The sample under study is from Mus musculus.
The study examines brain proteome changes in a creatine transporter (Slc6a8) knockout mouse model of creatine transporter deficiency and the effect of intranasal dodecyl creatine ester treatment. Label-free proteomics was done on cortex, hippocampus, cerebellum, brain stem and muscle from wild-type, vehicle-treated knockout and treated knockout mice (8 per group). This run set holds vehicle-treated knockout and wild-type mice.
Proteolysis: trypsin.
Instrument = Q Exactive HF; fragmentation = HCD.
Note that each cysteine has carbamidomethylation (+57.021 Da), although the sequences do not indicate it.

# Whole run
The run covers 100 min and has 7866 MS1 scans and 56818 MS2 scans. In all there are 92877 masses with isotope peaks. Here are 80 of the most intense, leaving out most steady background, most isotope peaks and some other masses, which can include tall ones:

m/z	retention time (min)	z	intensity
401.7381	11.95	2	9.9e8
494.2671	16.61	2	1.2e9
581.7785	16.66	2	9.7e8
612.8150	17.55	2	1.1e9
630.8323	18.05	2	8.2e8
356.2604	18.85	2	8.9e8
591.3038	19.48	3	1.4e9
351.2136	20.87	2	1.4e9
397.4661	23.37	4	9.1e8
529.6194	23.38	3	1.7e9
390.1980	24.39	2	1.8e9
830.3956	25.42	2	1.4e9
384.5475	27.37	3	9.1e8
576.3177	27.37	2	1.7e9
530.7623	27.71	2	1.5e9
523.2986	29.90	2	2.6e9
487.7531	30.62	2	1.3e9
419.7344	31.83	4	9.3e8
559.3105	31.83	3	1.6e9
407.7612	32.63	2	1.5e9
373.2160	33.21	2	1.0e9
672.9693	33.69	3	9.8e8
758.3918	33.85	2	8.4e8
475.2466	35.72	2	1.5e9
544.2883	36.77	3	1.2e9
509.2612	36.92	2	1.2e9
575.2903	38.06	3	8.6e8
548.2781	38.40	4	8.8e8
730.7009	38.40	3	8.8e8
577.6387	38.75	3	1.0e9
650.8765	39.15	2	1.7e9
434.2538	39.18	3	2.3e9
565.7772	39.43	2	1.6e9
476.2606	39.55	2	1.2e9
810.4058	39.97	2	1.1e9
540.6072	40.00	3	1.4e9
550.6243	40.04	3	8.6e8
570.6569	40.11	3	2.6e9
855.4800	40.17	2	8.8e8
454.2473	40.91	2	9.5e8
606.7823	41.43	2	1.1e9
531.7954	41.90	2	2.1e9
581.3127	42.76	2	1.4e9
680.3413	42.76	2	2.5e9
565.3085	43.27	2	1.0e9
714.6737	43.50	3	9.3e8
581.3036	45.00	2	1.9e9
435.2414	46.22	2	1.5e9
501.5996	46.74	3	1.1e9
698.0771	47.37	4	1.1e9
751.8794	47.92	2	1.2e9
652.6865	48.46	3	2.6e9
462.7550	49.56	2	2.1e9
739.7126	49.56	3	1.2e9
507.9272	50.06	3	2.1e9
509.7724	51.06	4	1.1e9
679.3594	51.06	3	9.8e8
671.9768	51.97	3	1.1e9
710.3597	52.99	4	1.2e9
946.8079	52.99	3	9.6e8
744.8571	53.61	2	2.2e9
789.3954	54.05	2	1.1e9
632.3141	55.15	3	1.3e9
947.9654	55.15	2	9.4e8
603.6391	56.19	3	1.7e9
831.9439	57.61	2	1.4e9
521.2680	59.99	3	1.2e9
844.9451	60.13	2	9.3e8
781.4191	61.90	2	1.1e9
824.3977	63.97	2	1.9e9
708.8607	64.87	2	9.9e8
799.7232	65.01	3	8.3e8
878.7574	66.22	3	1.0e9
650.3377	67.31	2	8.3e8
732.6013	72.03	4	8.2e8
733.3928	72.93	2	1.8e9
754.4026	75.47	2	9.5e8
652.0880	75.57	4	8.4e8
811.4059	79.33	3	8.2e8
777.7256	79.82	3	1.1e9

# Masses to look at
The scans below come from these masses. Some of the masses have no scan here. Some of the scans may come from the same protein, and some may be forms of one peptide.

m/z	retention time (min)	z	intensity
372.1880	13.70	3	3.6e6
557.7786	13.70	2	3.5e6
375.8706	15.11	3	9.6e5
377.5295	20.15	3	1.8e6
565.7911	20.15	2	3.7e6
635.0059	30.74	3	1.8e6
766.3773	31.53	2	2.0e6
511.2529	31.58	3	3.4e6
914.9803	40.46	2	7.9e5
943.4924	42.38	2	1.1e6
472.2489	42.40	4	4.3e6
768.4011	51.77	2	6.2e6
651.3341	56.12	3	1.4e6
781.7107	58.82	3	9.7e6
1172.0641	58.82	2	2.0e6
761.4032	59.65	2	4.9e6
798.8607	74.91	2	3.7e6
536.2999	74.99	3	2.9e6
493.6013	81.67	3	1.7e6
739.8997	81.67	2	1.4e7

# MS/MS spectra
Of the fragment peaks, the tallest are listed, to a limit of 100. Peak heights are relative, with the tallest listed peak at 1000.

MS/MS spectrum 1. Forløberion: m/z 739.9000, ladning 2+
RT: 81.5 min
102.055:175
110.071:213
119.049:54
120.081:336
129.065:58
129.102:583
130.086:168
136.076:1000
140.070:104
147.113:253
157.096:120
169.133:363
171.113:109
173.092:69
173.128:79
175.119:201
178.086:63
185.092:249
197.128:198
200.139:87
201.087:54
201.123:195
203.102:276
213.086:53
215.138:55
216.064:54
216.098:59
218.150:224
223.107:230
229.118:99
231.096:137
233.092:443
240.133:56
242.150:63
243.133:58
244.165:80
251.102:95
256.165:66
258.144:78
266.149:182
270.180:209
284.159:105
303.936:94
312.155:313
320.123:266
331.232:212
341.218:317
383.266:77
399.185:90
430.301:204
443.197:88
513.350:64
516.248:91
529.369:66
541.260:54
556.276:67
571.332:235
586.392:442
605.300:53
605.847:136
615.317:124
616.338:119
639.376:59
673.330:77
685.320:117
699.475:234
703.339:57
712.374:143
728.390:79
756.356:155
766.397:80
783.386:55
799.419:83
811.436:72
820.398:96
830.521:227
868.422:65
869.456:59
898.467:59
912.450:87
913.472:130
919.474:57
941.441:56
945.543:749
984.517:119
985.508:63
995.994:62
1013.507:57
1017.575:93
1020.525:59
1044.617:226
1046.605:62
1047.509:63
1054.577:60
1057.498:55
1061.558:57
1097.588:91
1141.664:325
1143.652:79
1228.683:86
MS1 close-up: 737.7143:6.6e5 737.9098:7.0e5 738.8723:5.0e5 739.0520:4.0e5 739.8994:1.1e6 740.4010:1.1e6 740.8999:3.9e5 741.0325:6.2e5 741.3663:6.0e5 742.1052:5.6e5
Ions assigned: 147.113 = y1 | 218.150 = y2 | 331.232 = y3 | 430.301 = y4 | 529.369 = y5 | 586.392 = y6 | 699.475 = y7 | 830.521 = y8 | 945.543 = y9 | 1044.617 = y10 | 1141.664 = y11 | 571.332 = y11(2+) | 1228.683 = y12 | 251.102 = b2 | 129.102 = y1-H2O | 130.086 = y1-NH3 | 200.139 = y2-H2O | 201.123 = y2-NH3 | 605.847 = y12-H2O(2+) | 233.092 = b2-H2O | 320.123 = b3-H2O | 516.248 = b5-H2O | 223.107 = a2 | 157.096 = internal GV | 169.133 = internal PV-CO | 185.092 = internal SP | 197.128 = internal PV | 256.165 = internal GVV | 266.149 = internal SPV-H2O | 284.159 = internal SPV | 312.155 = internal PVD | 399.185 = internal SPVD | 443.197 = internal PVDM | 556.276 = internal PVDML | 136.076 = immonium Y
Peptide: YSSPVDMLGVVLAK - confident, 99%
Further peaks fit a co-eluting peptide: GLVLIAFSQYLQK/2 at m/z 740.43, with 171.113 = b2 | 270.180 = b3 | 383.266 = b4 | 913.472 = y7 | 984.517 = y8

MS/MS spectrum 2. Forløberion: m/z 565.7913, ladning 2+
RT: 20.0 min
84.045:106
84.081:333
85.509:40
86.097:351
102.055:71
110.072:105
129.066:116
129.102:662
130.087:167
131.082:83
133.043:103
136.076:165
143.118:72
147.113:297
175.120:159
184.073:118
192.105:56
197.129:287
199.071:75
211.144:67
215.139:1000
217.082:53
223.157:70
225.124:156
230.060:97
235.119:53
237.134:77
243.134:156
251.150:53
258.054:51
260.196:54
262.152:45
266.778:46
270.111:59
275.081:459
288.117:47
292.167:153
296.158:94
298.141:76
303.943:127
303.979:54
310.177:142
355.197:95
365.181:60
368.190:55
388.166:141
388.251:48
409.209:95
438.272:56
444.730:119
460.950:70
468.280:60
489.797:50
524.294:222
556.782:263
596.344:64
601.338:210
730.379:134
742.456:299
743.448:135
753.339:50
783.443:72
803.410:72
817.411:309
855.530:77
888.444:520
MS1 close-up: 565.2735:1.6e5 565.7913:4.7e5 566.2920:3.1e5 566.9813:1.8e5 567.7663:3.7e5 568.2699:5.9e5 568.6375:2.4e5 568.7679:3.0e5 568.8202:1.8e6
Ions assigned: 147.113 = y1 | 310.177 = y2 | 438.272 = y3 | 601.338 = y4 | 730.379 = y5 | 817.411 = y6 | 409.209 = y6(2+) | 888.444 = y7 | 444.730 = y7(2+) | 243.134 = b2 | 129.102 = y1-H2O | 130.087 = y1-NH3 | 292.167 = y2-H2O | 225.124 = b2-H2O | 296.158 = b3-H2O | 102.055 = a1 | 215.139 = a2 | 556.782 = prec-H2O(2+) | 199.071 = internal SE-H2O | 217.082 = internal SE | 270.111 = internal ASE-H2O | 288.117 = internal ASE | 84.045 = immonium E-H2O | 84.081 = immonium K-NH3 | 86.097 = immonium L/I | 136.076 = immonium Y
Peptide: EIASEYKYK - confident, 99%

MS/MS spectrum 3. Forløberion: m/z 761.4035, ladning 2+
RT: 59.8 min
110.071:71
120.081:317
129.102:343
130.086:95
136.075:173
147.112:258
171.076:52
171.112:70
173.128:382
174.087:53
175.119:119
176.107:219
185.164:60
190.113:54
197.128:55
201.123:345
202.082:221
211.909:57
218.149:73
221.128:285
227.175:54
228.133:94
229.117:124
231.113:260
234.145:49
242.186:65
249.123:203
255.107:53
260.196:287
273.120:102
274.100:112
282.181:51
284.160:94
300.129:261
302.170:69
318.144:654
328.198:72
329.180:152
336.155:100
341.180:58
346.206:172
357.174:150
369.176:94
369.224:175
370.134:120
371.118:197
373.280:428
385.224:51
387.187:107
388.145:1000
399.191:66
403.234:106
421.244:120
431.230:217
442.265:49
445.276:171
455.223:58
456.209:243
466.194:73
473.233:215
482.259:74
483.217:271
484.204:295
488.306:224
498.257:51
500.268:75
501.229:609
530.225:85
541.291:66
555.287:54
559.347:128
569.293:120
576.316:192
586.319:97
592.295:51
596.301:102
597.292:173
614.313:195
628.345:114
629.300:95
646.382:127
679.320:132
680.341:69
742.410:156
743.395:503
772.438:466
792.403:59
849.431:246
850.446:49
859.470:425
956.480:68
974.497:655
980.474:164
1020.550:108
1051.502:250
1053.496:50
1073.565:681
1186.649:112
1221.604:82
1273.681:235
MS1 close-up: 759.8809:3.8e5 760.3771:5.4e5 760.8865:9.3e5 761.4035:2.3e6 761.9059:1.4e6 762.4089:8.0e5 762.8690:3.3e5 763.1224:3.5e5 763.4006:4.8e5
Ions assigned: 147.112 = y1 | 218.149 = y2 | 346.206 = y3 | 445.276 = y4 | 576.316 = y5 | 772.438 = y7 | 859.470 = y8 | 974.497 = y9 | 1073.565 = y10 | 1186.649 = y11 | 1273.681 = y12 | 249.123 = b2 | 336.155 = b3 | 129.102 = y1-H2O | 130.086 = y1-NH3 | 201.123 = y2-NH3 | 328.198 = y3-H2O | 329.180 = y3-NH3 | 956.480 = y9-H2O | 628.345 = y12-H2O(2+) | 231.113 = b2-H2O | 318.144 = b3-H2O | 431.230 = b4-H2O | 221.128 = a2 | 284.160 = internal SPV | 302.170 = internal TSI | 120.081 = immonium F
Peptide: FTSIVDSPVMVQAK - confident, 99%
Further peaks fit a co-eluting peptide: ADIGIAMGISGSDVSK/2 at m/z 760.89, with 234.145 = y2 | 357.174 = b4 | 592.295 = y6 | 679.320 = y7 | 849.431 = y9 | 980.474 = y10 | 1051.502 = y11

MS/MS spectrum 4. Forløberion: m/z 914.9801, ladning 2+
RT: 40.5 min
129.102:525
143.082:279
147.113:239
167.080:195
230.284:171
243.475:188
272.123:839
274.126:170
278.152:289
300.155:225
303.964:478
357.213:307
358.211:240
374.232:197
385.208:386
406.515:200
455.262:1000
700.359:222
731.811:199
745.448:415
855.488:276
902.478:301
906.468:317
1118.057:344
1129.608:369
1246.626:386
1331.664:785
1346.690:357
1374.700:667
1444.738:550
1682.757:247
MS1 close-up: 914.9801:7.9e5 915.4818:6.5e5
Ions assigned: 147.113 = y1 | 358.211 = y3 | 455.262 = y4 | 902.478 = y7 | 1129.608 = y9 | 1331.664 = y11 | 1444.738 = y12 | 143.082 = b2 | 272.123 = b3 | 385.208 = b4 | 700.359 = b7 | 1246.626 = b11 | 1374.700 = b12 | 129.102 = y1-H2O | 357.213 = a4 | 906.468 = prec-NH3(2+)
Peptide: AAEILSDNIYRQPPNK - confident, 99%

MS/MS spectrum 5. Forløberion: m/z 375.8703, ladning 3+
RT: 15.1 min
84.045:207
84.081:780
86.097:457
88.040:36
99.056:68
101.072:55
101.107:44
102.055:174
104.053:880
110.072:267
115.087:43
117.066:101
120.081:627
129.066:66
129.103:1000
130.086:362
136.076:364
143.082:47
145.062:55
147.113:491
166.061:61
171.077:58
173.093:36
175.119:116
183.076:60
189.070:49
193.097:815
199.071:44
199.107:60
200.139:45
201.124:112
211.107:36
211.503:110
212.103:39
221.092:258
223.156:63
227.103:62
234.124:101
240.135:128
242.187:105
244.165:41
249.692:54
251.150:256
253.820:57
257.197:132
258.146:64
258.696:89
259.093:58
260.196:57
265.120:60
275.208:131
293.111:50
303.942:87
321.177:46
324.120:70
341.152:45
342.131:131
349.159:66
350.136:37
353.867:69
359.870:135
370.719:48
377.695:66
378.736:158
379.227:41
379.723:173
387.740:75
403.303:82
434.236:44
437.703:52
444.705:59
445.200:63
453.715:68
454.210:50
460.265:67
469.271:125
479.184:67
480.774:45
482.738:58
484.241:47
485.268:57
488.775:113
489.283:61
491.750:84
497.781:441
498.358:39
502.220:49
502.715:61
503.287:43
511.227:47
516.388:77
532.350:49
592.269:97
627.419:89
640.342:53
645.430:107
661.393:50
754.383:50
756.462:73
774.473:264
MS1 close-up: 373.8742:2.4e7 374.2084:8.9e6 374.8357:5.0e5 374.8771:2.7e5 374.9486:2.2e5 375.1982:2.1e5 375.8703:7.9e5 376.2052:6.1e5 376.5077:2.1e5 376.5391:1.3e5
Ions assigned: 147.113 = y1 | 275.208 = y2 | 403.303 = y3 | 516.388 = y4 | 258.696 = y4(2+) | 645.430 = y5 | 774.473 = y6 | 387.740 = y6(2+) | 469.271 = y7(2+) | 497.781 = y8(2+) | 189.070 = b2 | 129.103 = y1-H2O | 130.086 = y1-NH3 | 257.197 = y2-H2O | 627.419 = y5-H2O | 756.462 = y6-H2O | 378.736 = y6-H2O(2+) | 379.227 = y6-NH3(2+) | 460.265 = y7-H2O(2+) | 488.775 = y8-H2O(2+) | 350.136 = internal GYE | 84.045 = immonium E-H2O | 84.081 = immonium K-NH3 | 86.097 = immonium L/I | 101.107 = immonium K | 102.055 = immonium E | 104.053 = immonium M | 136.076 = immonium Y
Peptide: MGYEELKKK - confident, 99%

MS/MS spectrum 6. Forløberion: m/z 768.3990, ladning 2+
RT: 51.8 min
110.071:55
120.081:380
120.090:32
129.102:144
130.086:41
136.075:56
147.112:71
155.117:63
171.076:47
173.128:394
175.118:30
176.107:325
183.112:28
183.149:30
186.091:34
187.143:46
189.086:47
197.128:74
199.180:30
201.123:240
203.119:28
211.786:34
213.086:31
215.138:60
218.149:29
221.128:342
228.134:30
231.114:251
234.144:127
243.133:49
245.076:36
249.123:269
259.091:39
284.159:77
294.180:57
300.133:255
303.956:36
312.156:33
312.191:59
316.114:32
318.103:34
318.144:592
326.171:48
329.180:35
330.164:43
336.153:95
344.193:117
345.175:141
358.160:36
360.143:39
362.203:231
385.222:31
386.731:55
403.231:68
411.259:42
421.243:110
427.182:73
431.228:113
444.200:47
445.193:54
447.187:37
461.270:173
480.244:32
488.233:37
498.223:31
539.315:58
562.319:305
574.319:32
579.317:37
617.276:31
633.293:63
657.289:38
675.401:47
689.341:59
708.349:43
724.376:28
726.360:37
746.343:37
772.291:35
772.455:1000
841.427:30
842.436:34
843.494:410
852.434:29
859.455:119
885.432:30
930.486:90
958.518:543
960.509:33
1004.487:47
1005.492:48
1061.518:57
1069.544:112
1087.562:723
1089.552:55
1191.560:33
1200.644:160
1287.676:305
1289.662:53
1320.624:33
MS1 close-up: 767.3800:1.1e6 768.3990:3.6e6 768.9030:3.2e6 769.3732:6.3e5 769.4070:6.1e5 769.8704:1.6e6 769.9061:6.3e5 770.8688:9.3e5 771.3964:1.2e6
Ions assigned: 147.112 = y1 | 234.144 = y2 | 362.203 = y3 | 461.270 = y4 | 562.319 = y5 | 675.401 = y6 | 772.455 = y7 | 386.731 = y7(2+) | 843.494 = y8 | 958.518 = y9 | 1087.562 = y10 | 1200.644 = y11 | 1287.676 = y12 | 249.123 = b2 | 336.153 = b3 | 129.102 = y1-H2O | 130.086 = y1-NH3 | 344.193 = y3-H2O | 345.175 = y3-NH3 | 1069.544 = y10-H2O | 231.114 = b2-H2O | 318.144 = b3-H2O | 431.228 = b4-H2O | 221.128 = a2 | 171.076 = internal TS-H2O | 173.128 = internal SI-CO | 183.112 = internal SI-H2O | 187.143 = internal IT-CO | 189.086 = internal TS | 197.128 = internal IT-H2O | 201.123 = internal SI | 215.138 = internal IT | 228.134 = internal VQ | 243.133 = internal IE | 245.076 = internal ED | 294.180 = internal PIT-H2O | 312.156 = internal SIE-H2O | 312.191 = internal PIT | 316.114 = internal EDA | 329.180 = internal TVQ | 330.164 = internal SIE | 358.160 = internal IED | 411.259 = internal PITV | 445.193 = internal SIED | 539.315 = internal PITVQ | 120.081 = immonium F
Peptide: FTSIEDAPITVQSK - confident, 99%

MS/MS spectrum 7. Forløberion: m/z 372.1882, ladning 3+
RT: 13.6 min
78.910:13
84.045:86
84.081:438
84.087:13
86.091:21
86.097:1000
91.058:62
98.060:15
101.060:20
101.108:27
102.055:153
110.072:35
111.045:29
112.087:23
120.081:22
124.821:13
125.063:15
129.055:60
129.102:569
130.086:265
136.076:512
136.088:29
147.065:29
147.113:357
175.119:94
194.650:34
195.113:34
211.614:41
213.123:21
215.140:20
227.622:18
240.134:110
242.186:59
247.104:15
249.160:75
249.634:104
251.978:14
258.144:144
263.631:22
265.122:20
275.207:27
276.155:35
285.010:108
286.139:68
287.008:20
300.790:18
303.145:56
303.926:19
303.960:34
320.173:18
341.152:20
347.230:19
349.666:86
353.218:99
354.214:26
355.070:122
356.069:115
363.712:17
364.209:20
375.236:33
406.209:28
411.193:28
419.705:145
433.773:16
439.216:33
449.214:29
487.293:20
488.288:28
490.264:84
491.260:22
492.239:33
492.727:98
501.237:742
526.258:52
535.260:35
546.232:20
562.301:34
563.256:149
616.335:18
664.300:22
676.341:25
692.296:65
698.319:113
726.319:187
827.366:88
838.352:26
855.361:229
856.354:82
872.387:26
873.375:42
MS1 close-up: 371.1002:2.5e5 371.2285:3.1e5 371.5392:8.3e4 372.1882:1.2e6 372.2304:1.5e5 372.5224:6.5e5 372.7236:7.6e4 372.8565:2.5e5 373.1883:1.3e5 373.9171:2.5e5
Ions assigned: 147.113 = y1 | 276.155 = y2 | 439.216 = y3 | 419.705 = y6(2+) | 501.237 = y7(2+) | 562.301 = b4 | 676.341 = b5 | 129.102 = y1-H2O | 130.086 = y1-NH3 | 258.144 = y2-H2O | 664.300 = y5-H2O | 492.239 = y7-H2O(2+) | 492.727 = y7-NH3(2+) | 249.160 = a2 | 320.173 = internal YR | 449.214 = internal YRE | 563.256 = internal YREN | 84.045 = immonium E-H2O | 84.081 = immonium K-NH3 | 86.097 = immonium L/I | 101.108 = immonium K | 102.055 = immonium E | 112.087 = immonium R-NH3 | 136.076 = immonium Y
Peptide: LYRENYEK - confident, 99%

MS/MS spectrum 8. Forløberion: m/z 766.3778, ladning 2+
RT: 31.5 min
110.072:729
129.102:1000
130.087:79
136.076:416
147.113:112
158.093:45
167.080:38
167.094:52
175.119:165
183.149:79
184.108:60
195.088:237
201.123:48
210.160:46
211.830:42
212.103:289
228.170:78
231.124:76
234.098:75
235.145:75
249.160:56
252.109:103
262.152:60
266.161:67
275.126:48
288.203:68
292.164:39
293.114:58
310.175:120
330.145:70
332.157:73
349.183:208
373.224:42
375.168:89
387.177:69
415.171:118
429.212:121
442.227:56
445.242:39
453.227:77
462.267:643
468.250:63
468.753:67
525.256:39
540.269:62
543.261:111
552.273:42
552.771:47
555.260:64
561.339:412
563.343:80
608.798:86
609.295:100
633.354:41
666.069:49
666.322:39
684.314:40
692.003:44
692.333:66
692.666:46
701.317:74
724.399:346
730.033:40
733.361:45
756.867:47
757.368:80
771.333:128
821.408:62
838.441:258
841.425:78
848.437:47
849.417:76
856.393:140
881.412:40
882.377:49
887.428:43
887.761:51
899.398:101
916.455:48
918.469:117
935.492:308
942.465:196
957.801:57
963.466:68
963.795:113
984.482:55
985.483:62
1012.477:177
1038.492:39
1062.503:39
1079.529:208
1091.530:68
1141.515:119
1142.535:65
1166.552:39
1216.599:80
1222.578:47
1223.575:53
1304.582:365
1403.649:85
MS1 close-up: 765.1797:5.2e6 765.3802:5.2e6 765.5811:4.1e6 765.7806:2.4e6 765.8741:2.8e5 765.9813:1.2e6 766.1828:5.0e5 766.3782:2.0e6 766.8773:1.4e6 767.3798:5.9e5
Ions assigned: 147.113 = y1 | 310.175 = y2 | 555.260 = y4 | 771.333 = y6 | 899.398 = y7 | 1012.477 = y8 | 1141.515 = y9 | 1304.582 = y10 | 1403.649 = y11 | 228.170 = b2 | 633.354 = b5 | 1091.530 = b9 | 1222.578 = b10 | 129.102 = y1-H2O | 130.087 = y1-NH3 | 292.164 = y2-H2O | 882.377 = y7-NH3 | 210.160 = b2-H2O | 373.224 = b3-H2O | 757.368 = prec-H2O(2+) | 136.076 = immonium Y | 1223.575 = b10 isotope
Peptide: KVYELQSENMYK - confident, 99%

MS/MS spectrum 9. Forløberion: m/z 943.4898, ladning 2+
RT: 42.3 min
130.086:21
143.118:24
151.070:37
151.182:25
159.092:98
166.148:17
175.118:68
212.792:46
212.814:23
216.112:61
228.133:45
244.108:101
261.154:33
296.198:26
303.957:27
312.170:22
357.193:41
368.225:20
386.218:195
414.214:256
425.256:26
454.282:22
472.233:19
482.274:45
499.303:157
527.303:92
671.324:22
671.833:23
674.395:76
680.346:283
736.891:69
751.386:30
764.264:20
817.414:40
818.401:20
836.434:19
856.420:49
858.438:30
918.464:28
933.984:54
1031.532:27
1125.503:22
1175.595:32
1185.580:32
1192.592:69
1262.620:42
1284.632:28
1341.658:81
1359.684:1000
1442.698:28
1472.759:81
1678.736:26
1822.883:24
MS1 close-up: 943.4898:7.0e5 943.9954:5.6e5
Ions assigned: 175.118 = y1 | 674.395 = y5 | 918.464 = y7 | 1031.532 = y8 | 1175.595 = y10 | 1262.620 = y11 | 1359.684 = y12 | 680.346 = y12(2+) | 1472.759 = y13 | 736.891 = y13(2+) | 858.438 = y15(2+) | 228.133 = b3 | 414.214 = b4 | 527.303 = b5 | 856.420 = b16(2+) | 671.833 = y12-NH3(2+) | 143.118 = a2 | 386.218 = a4 | 499.303 = a5 | 216.112 = internal GW-CO | 244.108 = internal GW | 357.193 = internal IGW | 159.092 = immonium W
Peptide: GIGWIPSGSLEDEKNKR - confident, 99%

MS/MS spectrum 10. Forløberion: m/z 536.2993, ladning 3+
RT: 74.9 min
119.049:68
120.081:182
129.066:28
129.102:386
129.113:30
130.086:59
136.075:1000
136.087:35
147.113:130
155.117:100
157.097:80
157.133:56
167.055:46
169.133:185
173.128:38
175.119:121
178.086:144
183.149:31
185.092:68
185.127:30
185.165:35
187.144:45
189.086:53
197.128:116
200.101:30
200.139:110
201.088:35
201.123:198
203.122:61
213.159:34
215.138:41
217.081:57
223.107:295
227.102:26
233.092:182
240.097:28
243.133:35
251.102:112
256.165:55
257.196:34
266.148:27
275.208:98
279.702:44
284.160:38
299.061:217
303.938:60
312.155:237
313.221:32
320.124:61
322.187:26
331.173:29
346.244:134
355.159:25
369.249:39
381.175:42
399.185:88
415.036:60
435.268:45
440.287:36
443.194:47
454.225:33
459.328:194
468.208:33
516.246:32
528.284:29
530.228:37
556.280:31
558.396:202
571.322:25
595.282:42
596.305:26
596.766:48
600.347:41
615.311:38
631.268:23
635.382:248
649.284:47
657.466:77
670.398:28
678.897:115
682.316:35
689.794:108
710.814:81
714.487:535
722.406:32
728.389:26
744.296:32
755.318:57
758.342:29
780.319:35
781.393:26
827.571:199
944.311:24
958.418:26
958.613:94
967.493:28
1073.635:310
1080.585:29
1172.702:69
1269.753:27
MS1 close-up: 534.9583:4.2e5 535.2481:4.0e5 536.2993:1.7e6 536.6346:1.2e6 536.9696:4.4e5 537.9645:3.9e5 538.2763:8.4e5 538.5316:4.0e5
Compared with scan 1, the neutral mass is about 128.09 Da heavier. Shared peaks include that scan's b2 and y1. Moved by the same mass: that scan's y2 to 346.244 (y3 here), y3 to 459.328 (y4 here), y4 to 558.396 (y5 here), y5 to 657.466 (y6 here), y6 to 714.487 (y7 here).
Ions assigned: 147.113 = y1 | 275.208 = y2 | 346.244 = y3 | 459.328 = y4 | 558.396 = y5 | 279.702 = y5(2+) | 657.466 = y6 | 714.487 = y7 | 827.571 = y8 | 958.613 = y9 | 1073.635 = y10 | 1172.702 = y11 | 1269.753 = y12 | 635.382 = y12(2+) | 678.897 = y13(2+) | 722.406 = y14(2+) | 251.102 = b2 | 649.284 = b6 | 780.319 = b7 | 129.102 = y1-H2O | 130.086 = y1-NH3 | 257.196 = y2-H2O | 233.092 = b2-H2O | 320.124 = b3-H2O | 516.246 = b5-H2O | 631.268 = b6-H2O | 223.107 = a2 | 157.097 = internal GV | 157.133 = internal LA-CO | 169.133 = internal PV-CO | 185.092 = internal SP | 185.127 = internal LA | 185.165 = internal VL-CO | 197.128 = internal PV | 200.139 = internal AK | 213.159 = internal VL | 256.165 = internal GVV | 266.148 = internal SPV-H2O | 284.160 = internal SPV | 312.155 = internal PVD | 313.221 = internal LAK | 369.249 = internal LGVV | 399.185 = internal SPVD | 443.194 = internal PVDM | 556.280 = internal PVDML | 136.075 = immonium Y
Peptide: YSSPVDMLGVVLAKK - confident, 99%

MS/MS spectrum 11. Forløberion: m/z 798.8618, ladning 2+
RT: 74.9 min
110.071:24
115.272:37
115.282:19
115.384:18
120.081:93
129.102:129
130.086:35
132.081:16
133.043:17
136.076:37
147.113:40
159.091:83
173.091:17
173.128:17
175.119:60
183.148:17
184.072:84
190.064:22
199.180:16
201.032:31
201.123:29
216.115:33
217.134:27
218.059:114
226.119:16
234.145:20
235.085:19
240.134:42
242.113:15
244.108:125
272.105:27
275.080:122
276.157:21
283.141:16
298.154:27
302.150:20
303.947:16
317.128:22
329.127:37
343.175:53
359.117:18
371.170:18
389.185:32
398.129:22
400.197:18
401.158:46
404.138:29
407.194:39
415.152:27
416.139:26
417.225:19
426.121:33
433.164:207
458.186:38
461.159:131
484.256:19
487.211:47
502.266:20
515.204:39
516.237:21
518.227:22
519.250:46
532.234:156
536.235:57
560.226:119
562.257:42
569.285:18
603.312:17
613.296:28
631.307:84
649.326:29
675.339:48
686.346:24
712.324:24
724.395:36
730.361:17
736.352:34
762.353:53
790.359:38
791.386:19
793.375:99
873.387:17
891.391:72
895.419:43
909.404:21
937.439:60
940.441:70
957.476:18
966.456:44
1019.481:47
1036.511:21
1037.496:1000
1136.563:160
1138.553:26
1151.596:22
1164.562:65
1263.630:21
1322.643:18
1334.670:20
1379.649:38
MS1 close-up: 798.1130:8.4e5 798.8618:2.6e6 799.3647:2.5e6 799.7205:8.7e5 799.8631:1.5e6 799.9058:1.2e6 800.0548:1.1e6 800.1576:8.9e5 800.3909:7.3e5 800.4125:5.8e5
Ions assigned: 147.113 = y1 | 276.157 = y2 | 407.194 = y3 | 536.235 = y4 | 649.326 = y5 | 736.352 = y6 | 793.375 = y7 | 940.441 = y8 | 1037.496 = y9 | 519.250 = y9(2+) | 1136.563 = y10 | 1322.643 = y11 | 1379.649 = y12 | 218.059 = b2 | 275.080 = b3 | 461.159 = b4 | 560.226 = b5 | 129.102 = y1-H2O | 130.086 = y1-NH3 | 389.185 = y3-H2O | 518.227 = y4-H2O | 631.307 = y5-H2O | 1019.481 = y9-H2O | 190.064 = a2 | 433.164 = a4 | 532.234 = a5 | 173.128 = internal SL-CO | 201.123 = internal SL | 244.108 = internal GW | 302.150 = internal PFG | 343.175 = internal GWV | 404.138 = internal CGW | 502.266 = internal PFGSL | 120.081 = immonium F | 133.043 = immonium C(cam) | 159.091 = immonium W
Peptide: GCGWVPFGSLEMEK - confident, 99%

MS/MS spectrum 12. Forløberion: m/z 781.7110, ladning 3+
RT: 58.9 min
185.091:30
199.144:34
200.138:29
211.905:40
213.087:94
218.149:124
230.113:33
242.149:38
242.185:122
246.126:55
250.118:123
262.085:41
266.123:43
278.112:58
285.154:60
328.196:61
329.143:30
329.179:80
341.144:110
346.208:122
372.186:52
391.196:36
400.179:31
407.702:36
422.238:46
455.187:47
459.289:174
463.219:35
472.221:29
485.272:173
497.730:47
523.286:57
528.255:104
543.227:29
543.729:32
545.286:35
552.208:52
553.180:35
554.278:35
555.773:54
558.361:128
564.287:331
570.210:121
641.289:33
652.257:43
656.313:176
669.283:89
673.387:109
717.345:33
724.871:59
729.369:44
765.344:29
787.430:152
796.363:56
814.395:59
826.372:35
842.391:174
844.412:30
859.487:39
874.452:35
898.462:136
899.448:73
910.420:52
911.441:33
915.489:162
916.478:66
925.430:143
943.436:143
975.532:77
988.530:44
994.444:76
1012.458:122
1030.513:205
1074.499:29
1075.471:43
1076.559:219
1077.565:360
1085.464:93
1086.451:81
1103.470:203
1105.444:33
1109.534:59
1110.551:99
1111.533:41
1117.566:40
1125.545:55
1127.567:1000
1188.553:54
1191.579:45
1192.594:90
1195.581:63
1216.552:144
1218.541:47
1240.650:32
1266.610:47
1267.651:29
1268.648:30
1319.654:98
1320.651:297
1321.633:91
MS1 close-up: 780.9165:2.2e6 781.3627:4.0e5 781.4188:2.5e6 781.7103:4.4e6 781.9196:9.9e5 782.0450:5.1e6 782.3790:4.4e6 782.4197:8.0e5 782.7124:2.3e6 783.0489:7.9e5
Ions assigned: 218.149 = y2 | 346.208 = y3 | 459.289 = y4 | 558.361 = y5 | 673.387 = y6 | 787.430 = y7 | 915.489 = y8 | 1030.513 = y9 | 1127.567 = y10 | 564.287 = y10(2+) | 1240.650 = y11 | 844.412 = y14(2+) | 278.112 = b2 | 391.196 = b3 | 528.255 = b4 | 656.313 = b5 | 842.391 = b6 | 943.436 = b7 | 472.221 = b7(2+) | 1103.470 = b8 | 1216.552 = b9 | 200.138 = y2-H2O | 328.196 = y3-H2O | 329.179 = y3-NH3 | 898.462 = y8-NH3 | 555.773 = y10-NH3(2+) | 925.430 = b7-H2O | 463.219 = b7-H2O(2+) | 1085.464 = b8-H2O | 1086.451 = b8-NH3 | 543.729 = b8-NH3(2+) | 250.118 = a2 | 814.395 = a6 | 1075.471 = a8 | 1188.553 = a9 | 185.091 = internal PD-CO | 213.087 = internal PD | 242.149 = internal IQ | 262.085 = internal TC | 266.123 = internal HQ | 329.143 = internal NDV | 341.144 = internal PDQ | 455.187 = internal PDQN | 570.210 = internal PDQND | 669.283 = internal PDQNDV
Peptide: NYLHQWTCLPDQNDVIQAK - confident, 99%
Further peaks fit a co-eluting peptide: LKGADPEDVITGAFK/2 at m/z 780.91, with 242.185 = b2 | 422.238 = y4 | 485.272 = b5 | 523.286 = y5 | 1076.559 = y10 | 1191.579 = y11 | 1267.651 = b13

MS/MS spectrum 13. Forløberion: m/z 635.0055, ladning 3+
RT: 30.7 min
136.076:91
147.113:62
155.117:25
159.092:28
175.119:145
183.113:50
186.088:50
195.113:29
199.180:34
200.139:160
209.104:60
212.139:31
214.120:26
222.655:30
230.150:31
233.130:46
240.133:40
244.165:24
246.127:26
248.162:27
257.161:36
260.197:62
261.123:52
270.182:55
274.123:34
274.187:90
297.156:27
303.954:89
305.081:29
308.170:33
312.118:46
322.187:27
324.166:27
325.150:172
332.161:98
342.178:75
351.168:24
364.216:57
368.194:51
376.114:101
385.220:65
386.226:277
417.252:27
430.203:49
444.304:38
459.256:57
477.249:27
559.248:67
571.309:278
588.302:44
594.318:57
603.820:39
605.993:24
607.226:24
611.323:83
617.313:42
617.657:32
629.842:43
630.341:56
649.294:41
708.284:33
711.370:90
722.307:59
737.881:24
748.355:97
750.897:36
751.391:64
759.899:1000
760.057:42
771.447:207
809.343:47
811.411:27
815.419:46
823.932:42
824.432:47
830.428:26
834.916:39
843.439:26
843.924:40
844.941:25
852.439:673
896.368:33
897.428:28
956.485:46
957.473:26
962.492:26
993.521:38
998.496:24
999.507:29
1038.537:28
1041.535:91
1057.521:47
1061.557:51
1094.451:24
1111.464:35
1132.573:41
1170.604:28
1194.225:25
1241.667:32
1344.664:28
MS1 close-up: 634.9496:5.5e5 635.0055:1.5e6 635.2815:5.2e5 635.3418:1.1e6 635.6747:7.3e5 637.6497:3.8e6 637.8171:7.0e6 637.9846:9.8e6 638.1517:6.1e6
Ions assigned: 175.119 = y1 | 444.304 = y3 | 222.655 = y3(2+) | 771.447 = y6 | 386.226 = y6(2+) | 594.318 = y10(2+) | 629.842 = y11(2+) | 711.370 = y12(2+) | 759.899 = y13(2+) | 823.932 = y14(2+) | 852.439 = y15(2+) | 611.323 = y16(3+) | 200.139 = b2 | 257.161 = b3 | 385.220 = b4 | 1132.573 = b11 | 617.313 = b12(2+) | 956.485 = y8-NH3 | 1057.521 = y9-NH3 | 1170.604 = y10-NH3 | 750.897 = y13-H2O(2+) | 751.391 = y13-NH3(2+) | 815.419 = y14-NH3(2+) | 843.439 = y15-H2O(2+) | 843.924 = y15-NH3(2+) | 183.113 = b2-NH3 | 240.133 = b3-NH3 | 368.194 = b4-NH3 | 233.130 = b5-NH3(2+) | 186.088 = internal GQ | 261.123 = internal PY | 332.161 = internal PYA | 136.076 = immonium Y | 630.341 = y11(2+) isotope | 824.432 = y14(2+) isotope
Peptide: AKGQPYAITSDTPELRR - confident, 99%

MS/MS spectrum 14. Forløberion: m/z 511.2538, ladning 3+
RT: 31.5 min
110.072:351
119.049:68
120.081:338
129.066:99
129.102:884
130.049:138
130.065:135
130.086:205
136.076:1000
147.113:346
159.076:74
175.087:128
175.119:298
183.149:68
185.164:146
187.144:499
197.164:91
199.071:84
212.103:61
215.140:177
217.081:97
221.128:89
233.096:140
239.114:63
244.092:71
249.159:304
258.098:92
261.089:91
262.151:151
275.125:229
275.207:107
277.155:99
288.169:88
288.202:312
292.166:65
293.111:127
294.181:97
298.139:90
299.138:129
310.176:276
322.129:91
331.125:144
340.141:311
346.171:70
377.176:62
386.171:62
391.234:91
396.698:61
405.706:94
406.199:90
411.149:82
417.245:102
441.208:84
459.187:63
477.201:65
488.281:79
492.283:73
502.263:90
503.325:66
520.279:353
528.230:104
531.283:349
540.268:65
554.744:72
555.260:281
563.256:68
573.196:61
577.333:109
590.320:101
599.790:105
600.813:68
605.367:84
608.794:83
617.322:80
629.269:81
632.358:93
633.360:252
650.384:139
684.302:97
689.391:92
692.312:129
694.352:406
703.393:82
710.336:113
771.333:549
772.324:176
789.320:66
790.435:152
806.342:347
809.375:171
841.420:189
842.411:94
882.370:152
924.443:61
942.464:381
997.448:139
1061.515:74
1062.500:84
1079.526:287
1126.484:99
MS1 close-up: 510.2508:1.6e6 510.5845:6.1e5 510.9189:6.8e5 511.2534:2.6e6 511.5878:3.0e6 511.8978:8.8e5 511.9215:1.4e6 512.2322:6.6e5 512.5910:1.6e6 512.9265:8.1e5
Same neutral mass as scan 8, in a different charge state and at about the same time. The peaks in common include scan 8's b5, y1, y2, y4 and y6.
Ions assigned: 147.113 = y1 | 310.176 = y2 | 555.260 = y4 | 684.302 = y5 | 771.333 = y6 | 386.171 = y6(2+) | 391.234 = b3 | 520.279 = b4 | 633.360 = b5 | 129.102 = y1-H2O | 130.086 = y1-NH3 | 292.166 = y2-H2O | 882.370 = y7-NH3 | 502.263 = b4-H2O | 492.283 = a4 | 605.367 = a5 | 331.125 = internal SEN | 406.199 = internal YEL | 136.076 = immonium Y
Peptide: KVYELQSENMYK - confident, 99%

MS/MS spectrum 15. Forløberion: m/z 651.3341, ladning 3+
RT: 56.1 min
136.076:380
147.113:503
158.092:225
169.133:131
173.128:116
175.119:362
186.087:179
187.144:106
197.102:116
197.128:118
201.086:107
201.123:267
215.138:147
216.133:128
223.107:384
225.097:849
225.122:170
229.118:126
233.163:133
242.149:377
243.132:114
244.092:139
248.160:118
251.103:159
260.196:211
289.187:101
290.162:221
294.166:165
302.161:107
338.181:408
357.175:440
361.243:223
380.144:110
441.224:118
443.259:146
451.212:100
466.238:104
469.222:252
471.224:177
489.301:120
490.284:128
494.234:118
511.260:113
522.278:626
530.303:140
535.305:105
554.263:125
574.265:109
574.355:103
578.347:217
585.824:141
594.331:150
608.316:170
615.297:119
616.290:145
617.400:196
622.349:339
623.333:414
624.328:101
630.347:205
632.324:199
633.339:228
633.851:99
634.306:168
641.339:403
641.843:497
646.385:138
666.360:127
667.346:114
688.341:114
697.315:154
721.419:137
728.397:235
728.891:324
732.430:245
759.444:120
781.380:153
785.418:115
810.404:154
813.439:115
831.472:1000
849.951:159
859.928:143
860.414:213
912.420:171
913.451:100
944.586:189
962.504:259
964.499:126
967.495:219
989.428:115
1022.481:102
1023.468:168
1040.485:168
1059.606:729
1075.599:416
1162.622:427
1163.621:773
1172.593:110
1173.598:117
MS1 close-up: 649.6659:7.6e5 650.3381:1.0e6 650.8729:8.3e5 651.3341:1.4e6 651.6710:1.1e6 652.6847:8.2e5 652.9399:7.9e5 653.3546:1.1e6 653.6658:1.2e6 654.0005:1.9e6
Ions assigned: 147.113 = y1 | 289.187 = y3 | 574.355 = y6 | 721.419 = y7 | 967.495 = y9 | 1163.621 = y11 | 216.133 = b2 | 688.341 = b6 | 616.290 = b11(2+) | 201.123 = y2-NH3 | 624.328 = y12-NH3(2+) | 859.928 = y16-H2O(2+) | 860.414 = y16-NH3(2+)
Peptide: SKTSFHTPVDMFSVVAAK - probable, 90%

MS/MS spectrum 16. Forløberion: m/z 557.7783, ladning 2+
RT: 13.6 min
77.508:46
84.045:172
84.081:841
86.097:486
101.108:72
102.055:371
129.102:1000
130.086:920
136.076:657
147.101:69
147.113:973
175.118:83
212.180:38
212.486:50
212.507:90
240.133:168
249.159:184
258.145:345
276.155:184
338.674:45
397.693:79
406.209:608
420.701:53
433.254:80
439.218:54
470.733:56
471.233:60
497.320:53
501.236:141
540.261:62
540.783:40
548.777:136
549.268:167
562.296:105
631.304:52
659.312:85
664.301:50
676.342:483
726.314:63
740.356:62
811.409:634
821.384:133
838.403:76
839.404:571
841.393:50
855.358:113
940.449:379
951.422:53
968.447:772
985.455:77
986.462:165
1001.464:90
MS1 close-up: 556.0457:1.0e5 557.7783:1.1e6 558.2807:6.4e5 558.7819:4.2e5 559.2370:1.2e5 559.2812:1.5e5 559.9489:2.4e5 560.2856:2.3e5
Same neutral mass as scan 7, in a different charge state and at about the same time. Recurring here: scan 7's b4, b5, y1, y2, y3 and y7(2+).
Ions assigned: 147.113 = y1 | 276.155 = y2 | 439.218 = y3 | 838.403 = y6 | 1001.464 = y7 | 501.236 = y7(2+) | 433.254 = b3 | 562.296 = b4 | 676.342 = b5 | 338.674 = b5(2+) | 839.404 = b6 | 968.447 = b7 | 129.102 = y1-H2O | 130.086 = y1-NH3 | 258.145 = y2-H2O | 659.312 = b5-NH3 | 821.384 = b6-H2O | 951.422 = b7-NH3 | 249.159 = a2 | 811.409 = a6 | 940.449 = a7 | 548.777 = prec-H2O(2+) | 549.268 = prec-NH3(2+) | 84.045 = immonium E-H2O | 84.081 = immonium K-NH3 | 86.097 = immonium L/I | 101.108 = immonium K | 102.055 = immonium E | 136.076 = immonium Y
Peptide: LYRENYEK - confident, 99%

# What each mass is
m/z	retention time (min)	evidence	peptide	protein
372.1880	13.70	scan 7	LYRENYEK	Neb
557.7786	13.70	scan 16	LYRENYEK	Neb
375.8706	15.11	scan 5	MGYEELKKK	Neb
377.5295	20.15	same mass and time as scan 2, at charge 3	EIASEYKYK	Neb
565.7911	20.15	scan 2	EIASEYKYK	Neb
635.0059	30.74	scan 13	AKGQPYAITSDTPELRR	Neb
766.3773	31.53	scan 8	KVYELQSENMYK	Neb
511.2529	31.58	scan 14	KVYELQSENMYK	Neb
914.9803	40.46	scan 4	AAEILSDNIYRQPPNK	Neb
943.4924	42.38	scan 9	GIGWIPSGSLEDEKNKR	Neb
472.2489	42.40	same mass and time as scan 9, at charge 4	GIGWIPSGSLEDEKNKR	Neb
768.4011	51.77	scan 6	FTSIEDAPITVQSK	Neb
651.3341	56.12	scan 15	SKTSFHTPVDMFSVVAAK	Neb
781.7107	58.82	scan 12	NYLHQWTCLPDQNDVIQAK	Neb
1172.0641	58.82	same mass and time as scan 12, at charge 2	NYLHQWTCLPDQNDVIQAK	Neb
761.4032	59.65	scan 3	FTSIVDSPVMVQAK	Neb
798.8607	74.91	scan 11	GCGWVPFGSLEMEK	Neb
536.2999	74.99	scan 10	YSSPVDMLGVVLAKK	Neb
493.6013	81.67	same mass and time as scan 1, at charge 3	YSSPVDMLGVVLAK	Neb
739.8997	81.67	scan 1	YSSPVDMLGVVLAK	Neb

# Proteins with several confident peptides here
- Scans 1, 2, 3, 4, 5, 6, 7, 8, 9, 10, 11, 12, 13, 14, 15 and 16: 14 peptides of Nebulin (Neb, A0A571BF58). These scans cover residues 103-119, 629-636, 953-966, 988-1001, 1232-1245, 1860-1877, 2378-2408, 2512-2520, 2539-2547, 2595-2609, 2659-2675 and 3162-3177 of its 7523 residues.